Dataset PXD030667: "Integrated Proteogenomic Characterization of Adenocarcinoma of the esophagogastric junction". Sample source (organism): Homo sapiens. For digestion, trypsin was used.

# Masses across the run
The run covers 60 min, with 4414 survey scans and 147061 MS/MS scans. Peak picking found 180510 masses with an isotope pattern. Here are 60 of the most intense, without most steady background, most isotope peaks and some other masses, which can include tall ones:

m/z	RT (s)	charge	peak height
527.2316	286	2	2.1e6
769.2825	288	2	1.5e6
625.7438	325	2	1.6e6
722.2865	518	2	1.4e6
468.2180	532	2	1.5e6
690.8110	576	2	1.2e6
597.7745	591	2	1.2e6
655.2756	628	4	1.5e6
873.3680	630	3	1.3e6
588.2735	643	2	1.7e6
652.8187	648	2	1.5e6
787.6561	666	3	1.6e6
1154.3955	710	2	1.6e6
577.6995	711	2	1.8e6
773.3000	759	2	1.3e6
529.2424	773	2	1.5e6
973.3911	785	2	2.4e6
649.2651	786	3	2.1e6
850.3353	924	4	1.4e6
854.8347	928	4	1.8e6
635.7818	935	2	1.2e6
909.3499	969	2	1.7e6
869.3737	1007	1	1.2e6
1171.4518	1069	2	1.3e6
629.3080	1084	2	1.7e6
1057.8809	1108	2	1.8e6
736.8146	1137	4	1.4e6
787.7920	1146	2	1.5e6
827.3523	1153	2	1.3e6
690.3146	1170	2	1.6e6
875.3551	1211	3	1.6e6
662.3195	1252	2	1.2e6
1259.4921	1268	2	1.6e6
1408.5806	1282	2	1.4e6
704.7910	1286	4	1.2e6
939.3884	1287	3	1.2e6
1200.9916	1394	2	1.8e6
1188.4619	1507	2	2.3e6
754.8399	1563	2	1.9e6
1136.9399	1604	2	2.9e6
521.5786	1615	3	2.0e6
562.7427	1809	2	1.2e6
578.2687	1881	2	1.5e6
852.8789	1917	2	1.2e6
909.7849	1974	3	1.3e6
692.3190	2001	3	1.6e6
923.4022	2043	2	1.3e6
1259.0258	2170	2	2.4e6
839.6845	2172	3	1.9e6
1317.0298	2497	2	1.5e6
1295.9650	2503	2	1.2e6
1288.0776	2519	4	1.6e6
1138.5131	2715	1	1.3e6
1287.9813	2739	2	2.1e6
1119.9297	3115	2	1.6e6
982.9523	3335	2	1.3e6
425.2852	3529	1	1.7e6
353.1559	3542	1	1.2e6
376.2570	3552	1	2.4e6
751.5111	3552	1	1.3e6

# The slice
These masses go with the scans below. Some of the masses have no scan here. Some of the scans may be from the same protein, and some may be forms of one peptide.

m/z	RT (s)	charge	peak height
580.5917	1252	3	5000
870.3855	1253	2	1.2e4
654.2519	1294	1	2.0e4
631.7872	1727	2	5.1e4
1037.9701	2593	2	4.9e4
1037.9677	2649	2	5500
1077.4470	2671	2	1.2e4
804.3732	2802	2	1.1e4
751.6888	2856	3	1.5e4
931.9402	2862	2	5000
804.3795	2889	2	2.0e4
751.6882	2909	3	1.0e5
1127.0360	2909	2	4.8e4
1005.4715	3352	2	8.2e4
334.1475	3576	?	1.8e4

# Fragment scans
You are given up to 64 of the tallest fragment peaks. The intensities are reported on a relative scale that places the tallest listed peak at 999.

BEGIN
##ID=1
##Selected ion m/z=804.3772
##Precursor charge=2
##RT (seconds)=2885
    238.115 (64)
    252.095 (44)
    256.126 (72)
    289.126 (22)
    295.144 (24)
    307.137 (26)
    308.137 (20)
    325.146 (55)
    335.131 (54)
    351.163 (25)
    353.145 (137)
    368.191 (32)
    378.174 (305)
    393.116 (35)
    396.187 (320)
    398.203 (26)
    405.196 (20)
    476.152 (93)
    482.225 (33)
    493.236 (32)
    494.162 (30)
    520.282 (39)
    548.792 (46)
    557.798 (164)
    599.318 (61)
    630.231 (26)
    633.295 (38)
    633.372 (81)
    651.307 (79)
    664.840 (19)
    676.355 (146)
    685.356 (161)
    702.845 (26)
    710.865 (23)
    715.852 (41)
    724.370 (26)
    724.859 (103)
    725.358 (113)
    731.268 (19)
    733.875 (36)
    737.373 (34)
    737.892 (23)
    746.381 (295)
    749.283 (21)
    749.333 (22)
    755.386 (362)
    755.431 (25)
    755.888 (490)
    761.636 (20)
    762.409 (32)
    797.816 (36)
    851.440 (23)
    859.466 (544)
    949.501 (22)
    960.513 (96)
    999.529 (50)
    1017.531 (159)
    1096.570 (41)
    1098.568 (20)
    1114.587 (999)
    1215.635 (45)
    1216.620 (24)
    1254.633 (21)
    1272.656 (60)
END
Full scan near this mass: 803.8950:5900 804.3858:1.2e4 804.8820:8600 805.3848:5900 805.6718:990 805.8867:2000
Candidate: AS(+79.97)PGTPGTPELRPTF (0.99)
Interpreted peaks:
b3-H3PO4: 238.115
int PGT: 256.126
b4-H3PO4: 295.144
b4: 393.116
b5-H3PO4: 396.187
b5-H2O: 476.152
int PGTPE: 482.225
b6-H3PO4: 493.236
b5: 494.162
y4: 520.282
y10-H2O^2: 548.792
y10^2: 557.798
y11-H2O^2: 599.318
b7-H2O: 630.231
y5: 633.372
b8-H3PO4: 651.307
y13-H2O^2: 676.355
y13^2: 685.356
b8-H2O: 731.268
b8: 749.283
precursor-H3PO4^2: 755.386
precursor-H3PO4^2+i: 755.888
y6: 762.409
y7: 859.466
y8: 960.513
y9-H2O: 999.529
y9: 1017.531
y10-H2O: 1096.570
y10: 1114.587
y11: 1215.635
y12-H2O: 1254.633
y12: 1272.656

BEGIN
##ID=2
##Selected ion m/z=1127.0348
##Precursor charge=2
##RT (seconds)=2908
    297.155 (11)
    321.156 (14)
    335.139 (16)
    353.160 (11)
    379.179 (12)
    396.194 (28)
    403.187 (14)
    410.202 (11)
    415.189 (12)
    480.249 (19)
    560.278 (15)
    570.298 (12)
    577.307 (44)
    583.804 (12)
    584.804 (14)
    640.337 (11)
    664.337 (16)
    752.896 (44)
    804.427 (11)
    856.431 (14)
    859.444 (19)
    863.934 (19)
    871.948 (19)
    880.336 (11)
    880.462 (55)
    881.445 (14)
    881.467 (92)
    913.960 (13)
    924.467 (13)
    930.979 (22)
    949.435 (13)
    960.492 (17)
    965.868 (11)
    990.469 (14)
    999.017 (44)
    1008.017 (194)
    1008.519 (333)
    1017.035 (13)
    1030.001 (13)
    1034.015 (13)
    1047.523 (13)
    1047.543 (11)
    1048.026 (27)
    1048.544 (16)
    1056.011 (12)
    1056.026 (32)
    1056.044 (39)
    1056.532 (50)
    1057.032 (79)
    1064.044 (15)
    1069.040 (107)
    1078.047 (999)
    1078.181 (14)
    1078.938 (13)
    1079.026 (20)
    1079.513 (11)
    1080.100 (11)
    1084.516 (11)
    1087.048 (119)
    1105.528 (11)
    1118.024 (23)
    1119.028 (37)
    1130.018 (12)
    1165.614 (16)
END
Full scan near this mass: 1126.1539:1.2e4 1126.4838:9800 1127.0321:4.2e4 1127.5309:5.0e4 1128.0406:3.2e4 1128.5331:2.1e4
Against scan 1, this peptide measures about 645.32 Da heavier. Shifted by that mass, divided by the ion's charge: scan 1's y4 to 1165.614 (y10 here), y10^2 to 880.462 (y16^2 here), y13^2 to 1008.017 (y19^2 here).
Candidate: AS(+79.97)PGTPGTPELRPTFSPAFSR (0.85)
Interpreted peaks:
int PGTPG: 410.202
y4: 480.249
y5-NH3: 560.278
y5: 577.307
y6: 664.337
y13^2: 752.896
y16-NH3^2: 871.948
y16^2: 880.462
y17^2: 930.979
y19-H2O^2: 999.017
y19^2: 1008.017
y19^2+i: 1008.519
precursor-H3PO4^2: 1078.047
precursor-H2O^2: 1118.024
y10: 1165.614

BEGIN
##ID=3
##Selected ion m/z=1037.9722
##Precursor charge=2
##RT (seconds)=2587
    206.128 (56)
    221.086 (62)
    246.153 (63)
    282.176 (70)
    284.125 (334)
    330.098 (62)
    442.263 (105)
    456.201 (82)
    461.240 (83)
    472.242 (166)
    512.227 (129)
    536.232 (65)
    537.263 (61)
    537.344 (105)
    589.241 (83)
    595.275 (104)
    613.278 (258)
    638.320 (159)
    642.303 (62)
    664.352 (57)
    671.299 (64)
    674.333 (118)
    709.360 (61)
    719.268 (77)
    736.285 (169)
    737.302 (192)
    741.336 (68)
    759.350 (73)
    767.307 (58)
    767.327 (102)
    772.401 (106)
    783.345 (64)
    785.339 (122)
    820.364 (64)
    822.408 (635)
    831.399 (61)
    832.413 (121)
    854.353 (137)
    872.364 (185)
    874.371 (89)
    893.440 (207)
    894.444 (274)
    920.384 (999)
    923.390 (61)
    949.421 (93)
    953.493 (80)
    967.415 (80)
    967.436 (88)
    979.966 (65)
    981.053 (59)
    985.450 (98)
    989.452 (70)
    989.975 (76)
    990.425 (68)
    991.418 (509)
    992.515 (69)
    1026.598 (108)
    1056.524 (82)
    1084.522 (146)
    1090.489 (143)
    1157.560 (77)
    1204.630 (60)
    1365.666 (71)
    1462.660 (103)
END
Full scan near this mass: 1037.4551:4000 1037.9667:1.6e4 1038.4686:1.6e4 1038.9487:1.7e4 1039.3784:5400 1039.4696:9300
Candidate: DPALDTN(+0.98)GSLVAPS(+79.97)PSPEAR (0.90)
Interpreted peaks:
y2: 246.153
b3: 284.125
b5: 512.227
b6-H2O: 595.275
b6: 613.278
y6-H2O: 638.320
b8-H2O: 767.327
b8: 785.339
y8-H3PO4: 822.408
b9-H2O: 854.353
b9: 872.364
y9-H3PO4: 893.440
y8: 920.384
b10-H2O: 967.436
b10: 985.450
y9: 991.418
y10-H3PO4: 992.515
a11: 1056.524
b11: 1084.522
y10: 1090.489
y14: 1462.660

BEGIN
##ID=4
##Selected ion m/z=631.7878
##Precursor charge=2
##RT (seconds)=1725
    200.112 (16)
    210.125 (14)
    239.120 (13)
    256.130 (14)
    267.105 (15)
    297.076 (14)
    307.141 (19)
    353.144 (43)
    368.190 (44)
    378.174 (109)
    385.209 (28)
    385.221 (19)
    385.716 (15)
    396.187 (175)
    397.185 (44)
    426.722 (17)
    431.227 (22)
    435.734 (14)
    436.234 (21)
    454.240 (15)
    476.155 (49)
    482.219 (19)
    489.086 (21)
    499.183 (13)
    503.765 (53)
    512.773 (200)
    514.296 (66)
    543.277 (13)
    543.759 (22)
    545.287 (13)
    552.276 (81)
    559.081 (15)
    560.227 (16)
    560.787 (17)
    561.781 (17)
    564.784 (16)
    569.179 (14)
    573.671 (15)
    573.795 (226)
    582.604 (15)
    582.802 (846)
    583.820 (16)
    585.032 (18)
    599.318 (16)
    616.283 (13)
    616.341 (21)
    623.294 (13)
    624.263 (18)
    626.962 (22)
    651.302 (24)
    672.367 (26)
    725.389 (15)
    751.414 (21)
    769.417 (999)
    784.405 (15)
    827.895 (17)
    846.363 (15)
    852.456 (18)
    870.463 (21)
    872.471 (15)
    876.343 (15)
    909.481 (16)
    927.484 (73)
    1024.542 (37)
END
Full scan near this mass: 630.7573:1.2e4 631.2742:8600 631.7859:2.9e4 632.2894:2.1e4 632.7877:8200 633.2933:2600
Against scan 1, the neutral mass is about 345.18 Da lighter. Moved by the same mass, divided by the ion's charge: scan 1's y7 to 514.296 (y4 here), y9 to 672.367 (y6 here), y10 to 769.417 (y7 here), y10^2 to 385.209 (y7^2 here), y11 to 870.463 (y8 here).
Candidate: AS(+79.97)PGTPGTPELR (0.99)
Interpreted peaks:
int PGT: 256.130
y7^2: 385.209
b5-H3PO4: 396.187
y8^2: 435.734
b5-H2O: 476.155
int PGTPE: 482.219
y10-H2O^2: 503.765
y10^2: 512.773
y4: 514.296
precursor-H3PO4^2: 582.802
b8-H3PO4: 651.302
y6: 672.367
y7-H2O: 751.414
y7: 769.417
y8-H2O: 852.456
y8: 870.463
y9-H2O: 909.481
y9: 927.484
y10: 1024.542

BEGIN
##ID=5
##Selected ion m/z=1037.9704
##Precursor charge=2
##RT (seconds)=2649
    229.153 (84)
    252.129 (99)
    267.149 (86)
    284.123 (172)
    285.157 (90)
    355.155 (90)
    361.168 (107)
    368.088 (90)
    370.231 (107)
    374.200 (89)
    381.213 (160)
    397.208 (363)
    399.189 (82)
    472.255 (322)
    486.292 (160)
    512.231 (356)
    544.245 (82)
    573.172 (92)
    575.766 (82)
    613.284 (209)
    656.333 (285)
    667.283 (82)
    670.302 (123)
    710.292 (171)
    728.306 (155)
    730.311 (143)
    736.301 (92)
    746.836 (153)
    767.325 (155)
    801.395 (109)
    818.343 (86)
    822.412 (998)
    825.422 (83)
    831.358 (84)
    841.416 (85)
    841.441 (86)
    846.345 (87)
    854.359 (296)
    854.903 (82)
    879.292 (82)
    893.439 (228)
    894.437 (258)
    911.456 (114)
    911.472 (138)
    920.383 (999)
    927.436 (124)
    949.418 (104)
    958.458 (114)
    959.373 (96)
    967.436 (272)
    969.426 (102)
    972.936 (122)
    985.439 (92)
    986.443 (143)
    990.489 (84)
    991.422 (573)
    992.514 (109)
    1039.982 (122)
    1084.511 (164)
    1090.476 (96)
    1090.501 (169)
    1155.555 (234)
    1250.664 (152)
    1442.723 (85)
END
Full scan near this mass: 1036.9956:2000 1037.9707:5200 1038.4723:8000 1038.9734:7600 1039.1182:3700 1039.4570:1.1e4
The same precursor as scan 3. Shared peaks include scan 3's b3, b5, b6, b10, b11, y8, y9 and y10.
Candidate: DPALDTN(+0.98)GSLVAPS(+79.97)PSPEAR (0.90)
Interpreted peaks:
b3: 284.123
b4: 397.208
y4: 472.255
b5: 512.231
b6: 613.284
y6: 656.333
b7-H2O: 710.292
b7: 728.306
b8-H2O: 767.325
y8-H3PO4: 822.412
y16-NH3^2: 831.358
b9-H2O: 854.359
y9-H3PO4: 893.439
y9-H3PO4+i: 894.437
y8: 920.383
b10-H2O: 967.436
b10: 985.439
y9: 991.422
y10-H3PO4: 992.514
b11: 1084.511
y10: 1090.501
b12: 1155.555

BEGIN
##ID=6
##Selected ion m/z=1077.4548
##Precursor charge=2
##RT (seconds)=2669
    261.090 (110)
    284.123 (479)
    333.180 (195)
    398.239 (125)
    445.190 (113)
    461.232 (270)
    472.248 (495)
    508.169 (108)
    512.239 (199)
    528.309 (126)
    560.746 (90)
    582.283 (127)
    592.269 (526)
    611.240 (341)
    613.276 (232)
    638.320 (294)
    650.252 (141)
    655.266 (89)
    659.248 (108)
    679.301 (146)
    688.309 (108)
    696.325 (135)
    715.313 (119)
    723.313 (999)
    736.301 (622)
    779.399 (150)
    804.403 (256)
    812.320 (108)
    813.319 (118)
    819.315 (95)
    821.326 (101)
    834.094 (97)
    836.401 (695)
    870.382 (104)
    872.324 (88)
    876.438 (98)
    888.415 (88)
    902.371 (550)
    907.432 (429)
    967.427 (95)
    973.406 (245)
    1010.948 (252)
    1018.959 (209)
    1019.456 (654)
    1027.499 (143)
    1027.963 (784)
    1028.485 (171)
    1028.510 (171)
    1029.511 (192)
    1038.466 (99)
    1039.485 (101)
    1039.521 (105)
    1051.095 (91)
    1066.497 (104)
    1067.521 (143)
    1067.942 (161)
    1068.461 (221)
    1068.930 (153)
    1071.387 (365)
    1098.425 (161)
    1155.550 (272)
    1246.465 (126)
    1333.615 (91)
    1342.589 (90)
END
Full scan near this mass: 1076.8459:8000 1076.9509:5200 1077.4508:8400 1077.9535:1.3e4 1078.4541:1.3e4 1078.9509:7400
Compared with scan 3, this peptide measures about 78.97 Da heavier. The peaks in common include that scan's b3, b5 and b6.
Candidate: DPALDTNGSLVAPS(+79.97)PS(+79.97)PEAR (0.90)
Interpreted peaks:
b3: 284.123
y4: 472.248
b5: 512.239
b6: 613.276
y6-H3PO4: 638.320
y6: 736.301
y15-NH3^2: 813.319
y8-H3PO4: 902.371
b10-NH3: 967.427
y9-H3PO4: 973.406
y19-H2O^2: 1010.948
precursor-H3PO4^2: 1028.485
b11-NH3: 1066.497
precursor-H2O^2: 1068.461
precursor-NH3^2: 1068.930
y9: 1071.387
Probable co-eluting peptide: KS(+79.97)SLDSNSSEMAIMMGADAK, 2+, precursor 1076.95. Ions: y5 461.232, y6 592.269, b5 611.240, y7 723.313, b7 812.320, y8 836.401, y9 907.432, b11 1246.465

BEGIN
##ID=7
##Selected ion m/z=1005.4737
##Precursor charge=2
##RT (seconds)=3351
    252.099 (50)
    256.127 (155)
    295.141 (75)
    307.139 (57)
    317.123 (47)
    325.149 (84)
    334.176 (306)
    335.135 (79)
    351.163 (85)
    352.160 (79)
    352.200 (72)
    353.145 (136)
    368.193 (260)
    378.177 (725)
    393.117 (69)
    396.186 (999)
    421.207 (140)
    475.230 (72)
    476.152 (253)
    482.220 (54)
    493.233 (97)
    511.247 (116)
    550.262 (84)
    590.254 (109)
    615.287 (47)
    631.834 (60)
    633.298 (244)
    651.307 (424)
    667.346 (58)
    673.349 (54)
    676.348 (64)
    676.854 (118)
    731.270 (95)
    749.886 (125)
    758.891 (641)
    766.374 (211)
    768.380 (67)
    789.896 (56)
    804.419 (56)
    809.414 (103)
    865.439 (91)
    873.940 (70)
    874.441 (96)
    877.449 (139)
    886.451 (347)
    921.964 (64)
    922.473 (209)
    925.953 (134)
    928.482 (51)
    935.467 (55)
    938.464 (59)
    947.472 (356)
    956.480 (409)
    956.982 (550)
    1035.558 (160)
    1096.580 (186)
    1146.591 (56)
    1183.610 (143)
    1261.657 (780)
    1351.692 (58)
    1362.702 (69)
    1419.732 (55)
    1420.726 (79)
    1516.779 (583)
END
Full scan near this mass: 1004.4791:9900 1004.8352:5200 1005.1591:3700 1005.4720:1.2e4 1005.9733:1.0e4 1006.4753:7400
Relative to scan 2, the neutral mass is about 243.12 Da lighter. Shifted by that mass, divided by the ion's charge: that scan's y5 to 334.176 (y3 here), y6 to 421.207 (y4 here), y10 to 922.473 (y8 here), y16^2 to 758.891 (y14^2 here), y17^2 to 809.414 (y15^2 here).
Candidate: AS(+79.97)PGTPGTPELRPTFSPAF (0.99)
Interpreted peaks:
int PGT: 256.127
b4-H3PO4: 295.141
y3: 334.176
b4: 393.117
b5-H3PO4: 396.186
y4: 421.207
b5-H2O: 476.152
int PGTPE: 482.220
b6-H3PO4: 493.233
int PGTPGT: 511.247
b7-H3PO4: 550.262
b8-H3PO4: 651.307
b8-H2O: 731.270
y14-H2O^2: 749.886
y14^2: 758.891
y7: 766.374
b16-H3PO4^2: 789.896
y15^2: 809.414
b18-H3PO4^2: 873.940
b18-H3PO4^2+i: 874.441
y17-H2O^2: 877.449
y17^2: 886.451
y8: 922.473
precursor-H3PO4^2: 956.480
precursor-H3PO4^2+i: 956.982
y9: 1035.558
b12-H3PO4: 1146.591
y11: 1261.657
y12: 1362.702
y13: 1419.732
y13+i: 1420.726
y14: 1516.779

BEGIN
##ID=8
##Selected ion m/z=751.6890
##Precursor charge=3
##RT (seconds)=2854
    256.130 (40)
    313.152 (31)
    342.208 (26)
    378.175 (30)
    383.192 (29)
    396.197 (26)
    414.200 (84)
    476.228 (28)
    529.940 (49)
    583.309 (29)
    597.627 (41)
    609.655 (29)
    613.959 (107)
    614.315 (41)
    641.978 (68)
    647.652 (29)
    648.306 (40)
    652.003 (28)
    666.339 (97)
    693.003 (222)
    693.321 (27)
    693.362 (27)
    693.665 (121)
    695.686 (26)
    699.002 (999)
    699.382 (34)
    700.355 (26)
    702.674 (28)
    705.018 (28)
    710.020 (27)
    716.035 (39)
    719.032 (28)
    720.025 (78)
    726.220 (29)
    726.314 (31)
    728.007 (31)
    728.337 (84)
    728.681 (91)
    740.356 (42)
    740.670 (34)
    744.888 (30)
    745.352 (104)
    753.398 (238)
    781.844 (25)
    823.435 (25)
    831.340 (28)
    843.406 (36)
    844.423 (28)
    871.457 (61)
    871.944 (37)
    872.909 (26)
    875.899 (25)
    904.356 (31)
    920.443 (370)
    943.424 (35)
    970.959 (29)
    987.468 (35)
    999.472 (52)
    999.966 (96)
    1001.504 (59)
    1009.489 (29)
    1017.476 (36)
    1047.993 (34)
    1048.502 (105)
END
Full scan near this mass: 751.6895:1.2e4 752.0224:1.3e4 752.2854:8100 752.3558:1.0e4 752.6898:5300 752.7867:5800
Candidate: ASPGTPGTPELRPTFS(+79.97)PAFSR (0.50) or ASPGTPGT(+79.97)PELRPTFSPAFSR (0.05) or ASPGTPGTPELRPTFSPAFS(+79.97)R (0.05)
Interpreted peaks for the first candidate:
b3: 256.130
b4: 313.152
b5: 414.200
y19^3: 699.002
precursor-H3PO4^3: 719.032
y14^2: 843.406
y16-H3PO4^2: 871.457
y16^2: 920.443
y17^2: 970.959
b19-H2O^2: 987.468
y18^2: 999.472
y18^2+i: 999.966
y19^2: 1047.993

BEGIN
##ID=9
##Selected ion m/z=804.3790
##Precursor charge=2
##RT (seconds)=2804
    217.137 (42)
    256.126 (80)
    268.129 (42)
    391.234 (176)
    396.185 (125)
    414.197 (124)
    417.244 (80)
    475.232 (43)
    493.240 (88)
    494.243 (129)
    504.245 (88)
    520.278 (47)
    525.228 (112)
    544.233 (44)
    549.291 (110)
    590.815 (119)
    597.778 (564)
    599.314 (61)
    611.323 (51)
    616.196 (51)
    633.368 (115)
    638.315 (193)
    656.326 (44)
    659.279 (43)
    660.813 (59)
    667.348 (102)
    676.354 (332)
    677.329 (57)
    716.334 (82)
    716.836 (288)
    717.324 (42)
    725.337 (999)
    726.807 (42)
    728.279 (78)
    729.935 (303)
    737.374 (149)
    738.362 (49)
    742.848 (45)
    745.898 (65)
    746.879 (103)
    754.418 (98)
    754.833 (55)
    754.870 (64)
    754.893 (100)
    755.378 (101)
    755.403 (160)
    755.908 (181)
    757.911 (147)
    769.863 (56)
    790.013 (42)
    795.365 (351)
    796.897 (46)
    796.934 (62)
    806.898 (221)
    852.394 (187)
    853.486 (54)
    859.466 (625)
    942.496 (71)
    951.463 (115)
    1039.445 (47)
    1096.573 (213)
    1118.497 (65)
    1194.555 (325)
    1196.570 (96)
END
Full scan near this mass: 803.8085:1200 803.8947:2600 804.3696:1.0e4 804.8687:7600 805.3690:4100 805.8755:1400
The same precursor as scan 1. A modification may sit on another residue here, which would move the fragments between the two sites. Shared peaks include that scan's y4, y5 and y7.
Candidate: ASPGTPGT(+79.97)PELRPTF (0.99)
Interpreted peaks:
b3: 256.126
b5-H2O: 396.185
b5: 414.197
b6-H2O: 493.240
y4: 520.278
y10^2: 597.778
y11-H3PO4^2: 599.314
y5: 633.368
y13-H3PO4^2: 676.354
y13-H2O^2: 716.334
y13-NH3^2: 716.836
y13^2: 725.337
precursor-H3PO4^2: 755.378
precursor-H2O^2: 795.365
y7: 859.466
y8-H3PO4: 942.496
y10-H3PO4: 1096.573
y10: 1194.555

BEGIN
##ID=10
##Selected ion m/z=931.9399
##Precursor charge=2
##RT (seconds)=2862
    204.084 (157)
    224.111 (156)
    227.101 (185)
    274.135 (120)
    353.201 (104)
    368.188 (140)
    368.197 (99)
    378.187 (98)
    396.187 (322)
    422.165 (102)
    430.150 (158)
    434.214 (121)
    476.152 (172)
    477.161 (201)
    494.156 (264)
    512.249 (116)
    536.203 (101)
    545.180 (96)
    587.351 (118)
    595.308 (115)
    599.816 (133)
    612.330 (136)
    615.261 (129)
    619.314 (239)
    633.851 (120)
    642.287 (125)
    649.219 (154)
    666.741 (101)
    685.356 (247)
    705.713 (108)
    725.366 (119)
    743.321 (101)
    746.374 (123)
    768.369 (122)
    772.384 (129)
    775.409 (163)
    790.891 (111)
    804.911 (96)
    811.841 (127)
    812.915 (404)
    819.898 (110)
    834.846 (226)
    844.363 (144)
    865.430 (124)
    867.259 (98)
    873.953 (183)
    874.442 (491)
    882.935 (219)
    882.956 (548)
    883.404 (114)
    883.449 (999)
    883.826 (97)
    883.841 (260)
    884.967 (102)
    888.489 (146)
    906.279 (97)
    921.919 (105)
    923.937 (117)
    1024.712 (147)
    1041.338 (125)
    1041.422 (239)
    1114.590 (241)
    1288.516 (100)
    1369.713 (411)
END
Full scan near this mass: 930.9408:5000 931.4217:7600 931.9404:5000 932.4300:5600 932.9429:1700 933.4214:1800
Compared with scan 7, the neutral mass is about 147.07 Da lighter. Shifted by that mass: scan 7's y4 to 274.135 (y3 here), y7 to 619.314 (y6 here), y8 to 775.409 (y7 here), y9 to 888.489 (y8 here), y11 to 1114.590 (y10 here).
Candidate: AS(+79.97)PGTPGTPELRPTFSPA (0.85)
Interpreted peaks:
y3: 274.135
b5-H3PO4: 396.187
b5-H2O: 476.152
b5: 494.156
int PGTPEL: 595.308
y11-NH3^2: 599.816
y6: 619.314
y13^2: 685.356
b15-H3PO4^2: 746.374
y7: 775.409
y16^2: 812.915
precursor-H3PO4^2: 882.956
y8: 888.489
y10: 1114.590
y13: 1369.713

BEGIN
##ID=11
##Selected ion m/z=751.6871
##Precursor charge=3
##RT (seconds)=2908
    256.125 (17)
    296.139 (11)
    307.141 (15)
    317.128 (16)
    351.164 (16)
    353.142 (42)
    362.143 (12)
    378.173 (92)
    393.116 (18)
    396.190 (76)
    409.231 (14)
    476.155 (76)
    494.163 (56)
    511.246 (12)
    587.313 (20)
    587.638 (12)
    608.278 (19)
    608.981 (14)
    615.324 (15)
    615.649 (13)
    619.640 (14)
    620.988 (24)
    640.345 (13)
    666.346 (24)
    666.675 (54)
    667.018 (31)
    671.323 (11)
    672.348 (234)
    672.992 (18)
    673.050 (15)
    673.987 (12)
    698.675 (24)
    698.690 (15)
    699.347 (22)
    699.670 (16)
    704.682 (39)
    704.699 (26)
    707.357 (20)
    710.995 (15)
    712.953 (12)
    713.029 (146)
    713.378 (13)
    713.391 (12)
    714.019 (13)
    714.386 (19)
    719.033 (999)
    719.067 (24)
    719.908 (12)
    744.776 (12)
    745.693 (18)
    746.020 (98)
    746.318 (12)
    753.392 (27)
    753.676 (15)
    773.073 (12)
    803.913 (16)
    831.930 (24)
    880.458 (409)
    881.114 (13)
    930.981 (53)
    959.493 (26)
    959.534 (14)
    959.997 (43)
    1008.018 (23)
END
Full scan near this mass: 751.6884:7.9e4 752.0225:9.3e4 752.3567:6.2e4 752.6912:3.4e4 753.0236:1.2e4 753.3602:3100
Same neutral mass as scan 2, in a different charge state and at about the same time. Shared peaks include scan 2's y16^2, y17^2 and y19^2.
Candidate: AS(+79.97)PGTPGTPELRPTFSPAFSR (0.80)
Interpreted peaks:
b4: 393.116
b5-H3PO4: 396.190
b5-H2O: 476.155
b5: 494.163
int PGTPGT: 511.246
y19^3: 672.348
precursor-H3PO4^3: 719.033
precursor-H2O^3: 745.693
precursor-NH3^3: 746.020
y15^2: 831.930
y16^2: 880.458
y17^2: 930.981
y18^2: 959.493
y18^2+i: 959.997
y19^2: 1008.018

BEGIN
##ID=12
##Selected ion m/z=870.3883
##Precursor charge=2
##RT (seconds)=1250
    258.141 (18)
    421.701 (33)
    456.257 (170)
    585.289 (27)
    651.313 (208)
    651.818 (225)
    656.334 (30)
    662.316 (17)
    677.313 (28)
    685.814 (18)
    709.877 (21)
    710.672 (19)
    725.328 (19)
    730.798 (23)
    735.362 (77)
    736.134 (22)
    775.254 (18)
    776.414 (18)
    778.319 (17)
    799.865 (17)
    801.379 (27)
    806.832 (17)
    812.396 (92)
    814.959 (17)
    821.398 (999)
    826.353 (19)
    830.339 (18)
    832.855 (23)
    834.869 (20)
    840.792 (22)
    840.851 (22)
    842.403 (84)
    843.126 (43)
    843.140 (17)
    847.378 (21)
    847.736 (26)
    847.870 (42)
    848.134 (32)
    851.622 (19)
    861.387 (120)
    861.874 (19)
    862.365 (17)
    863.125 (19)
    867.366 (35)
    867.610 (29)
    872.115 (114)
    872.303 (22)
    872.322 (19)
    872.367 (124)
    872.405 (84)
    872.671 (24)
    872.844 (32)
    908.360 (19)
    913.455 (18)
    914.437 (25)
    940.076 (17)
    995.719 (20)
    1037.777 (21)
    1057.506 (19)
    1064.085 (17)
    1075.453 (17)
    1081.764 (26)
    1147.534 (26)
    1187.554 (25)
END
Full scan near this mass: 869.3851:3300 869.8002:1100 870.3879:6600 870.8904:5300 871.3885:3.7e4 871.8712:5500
Candidate: ATVS(+79.97)PGPHAGEAEPPSR (0.99)
Interpreted peaks:
y8^2: 421.701
y4: 456.257
y5: 585.289
y13^2: 651.313
y13^2+i: 651.818
y6: 656.334
y14-H3PO4^2: 685.814
y15-H3PO4^2: 735.362
precursor-H3PO4^2: 821.398
y16-NH3^2: 826.353
y16^2: 834.869
y8: 842.403
precursor-H2O^2: 861.387
precursor-NH3^2: 861.874
b12-H3PO4: 1057.506
y11: 1147.534
y12-NH3: 1187.554

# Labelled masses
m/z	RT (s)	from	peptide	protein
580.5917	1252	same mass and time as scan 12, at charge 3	ATVS(+79.97)PGPHAGEAEPPSR	PER2
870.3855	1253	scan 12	ATVS(+79.97)PGPHAGEAEPPSR	PER2
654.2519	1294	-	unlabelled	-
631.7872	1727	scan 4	AS(+79.97)PGTPGTPELR	LDB3
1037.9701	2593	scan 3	DPALDTN(+0.98)GSLVAPS(+79.97)PSPEAR	LDB3
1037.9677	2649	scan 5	DPALDTN(+0.98)GSLVAPS(+79.97)PSPEAR	LDB3
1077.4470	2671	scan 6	DPALDTNGSLVAPS(+79.97)PS(+79.97)PEAR	LDB3
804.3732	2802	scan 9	ASPGTPGT(+79.97)PELRPTF	LDB3
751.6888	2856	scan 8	ASPGTPGTPELRPTFS(+79.97)PAFSR (uncertain)	LDB3, if the peptide is right
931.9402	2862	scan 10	AS(+79.97)PGTPGTPELRPTFSPA	LDB3
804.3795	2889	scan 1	AS(+79.97)PGTPGTPELRPTF	LDB3
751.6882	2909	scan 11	AS(+79.97)PGTPGTPELRPTFSPAFSR (uncertain)	LDB3, if the peptide is right
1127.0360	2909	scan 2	AS(+79.97)PGTPGTPELRPTFSPAFSR	LDB3
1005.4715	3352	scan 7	AS(+79.97)PGTPGTPELRPTFSPAF	LDB3
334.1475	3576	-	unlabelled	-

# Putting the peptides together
- Scans 1, 2, 3, 4, 5, 6, 7, 9 and 10: 6 peptides of LIM domain-binding protein 3 (LDB3, O75112). These scans cover residues 108-148 of its 727 residues. Scans 8 and 11 may belong here too.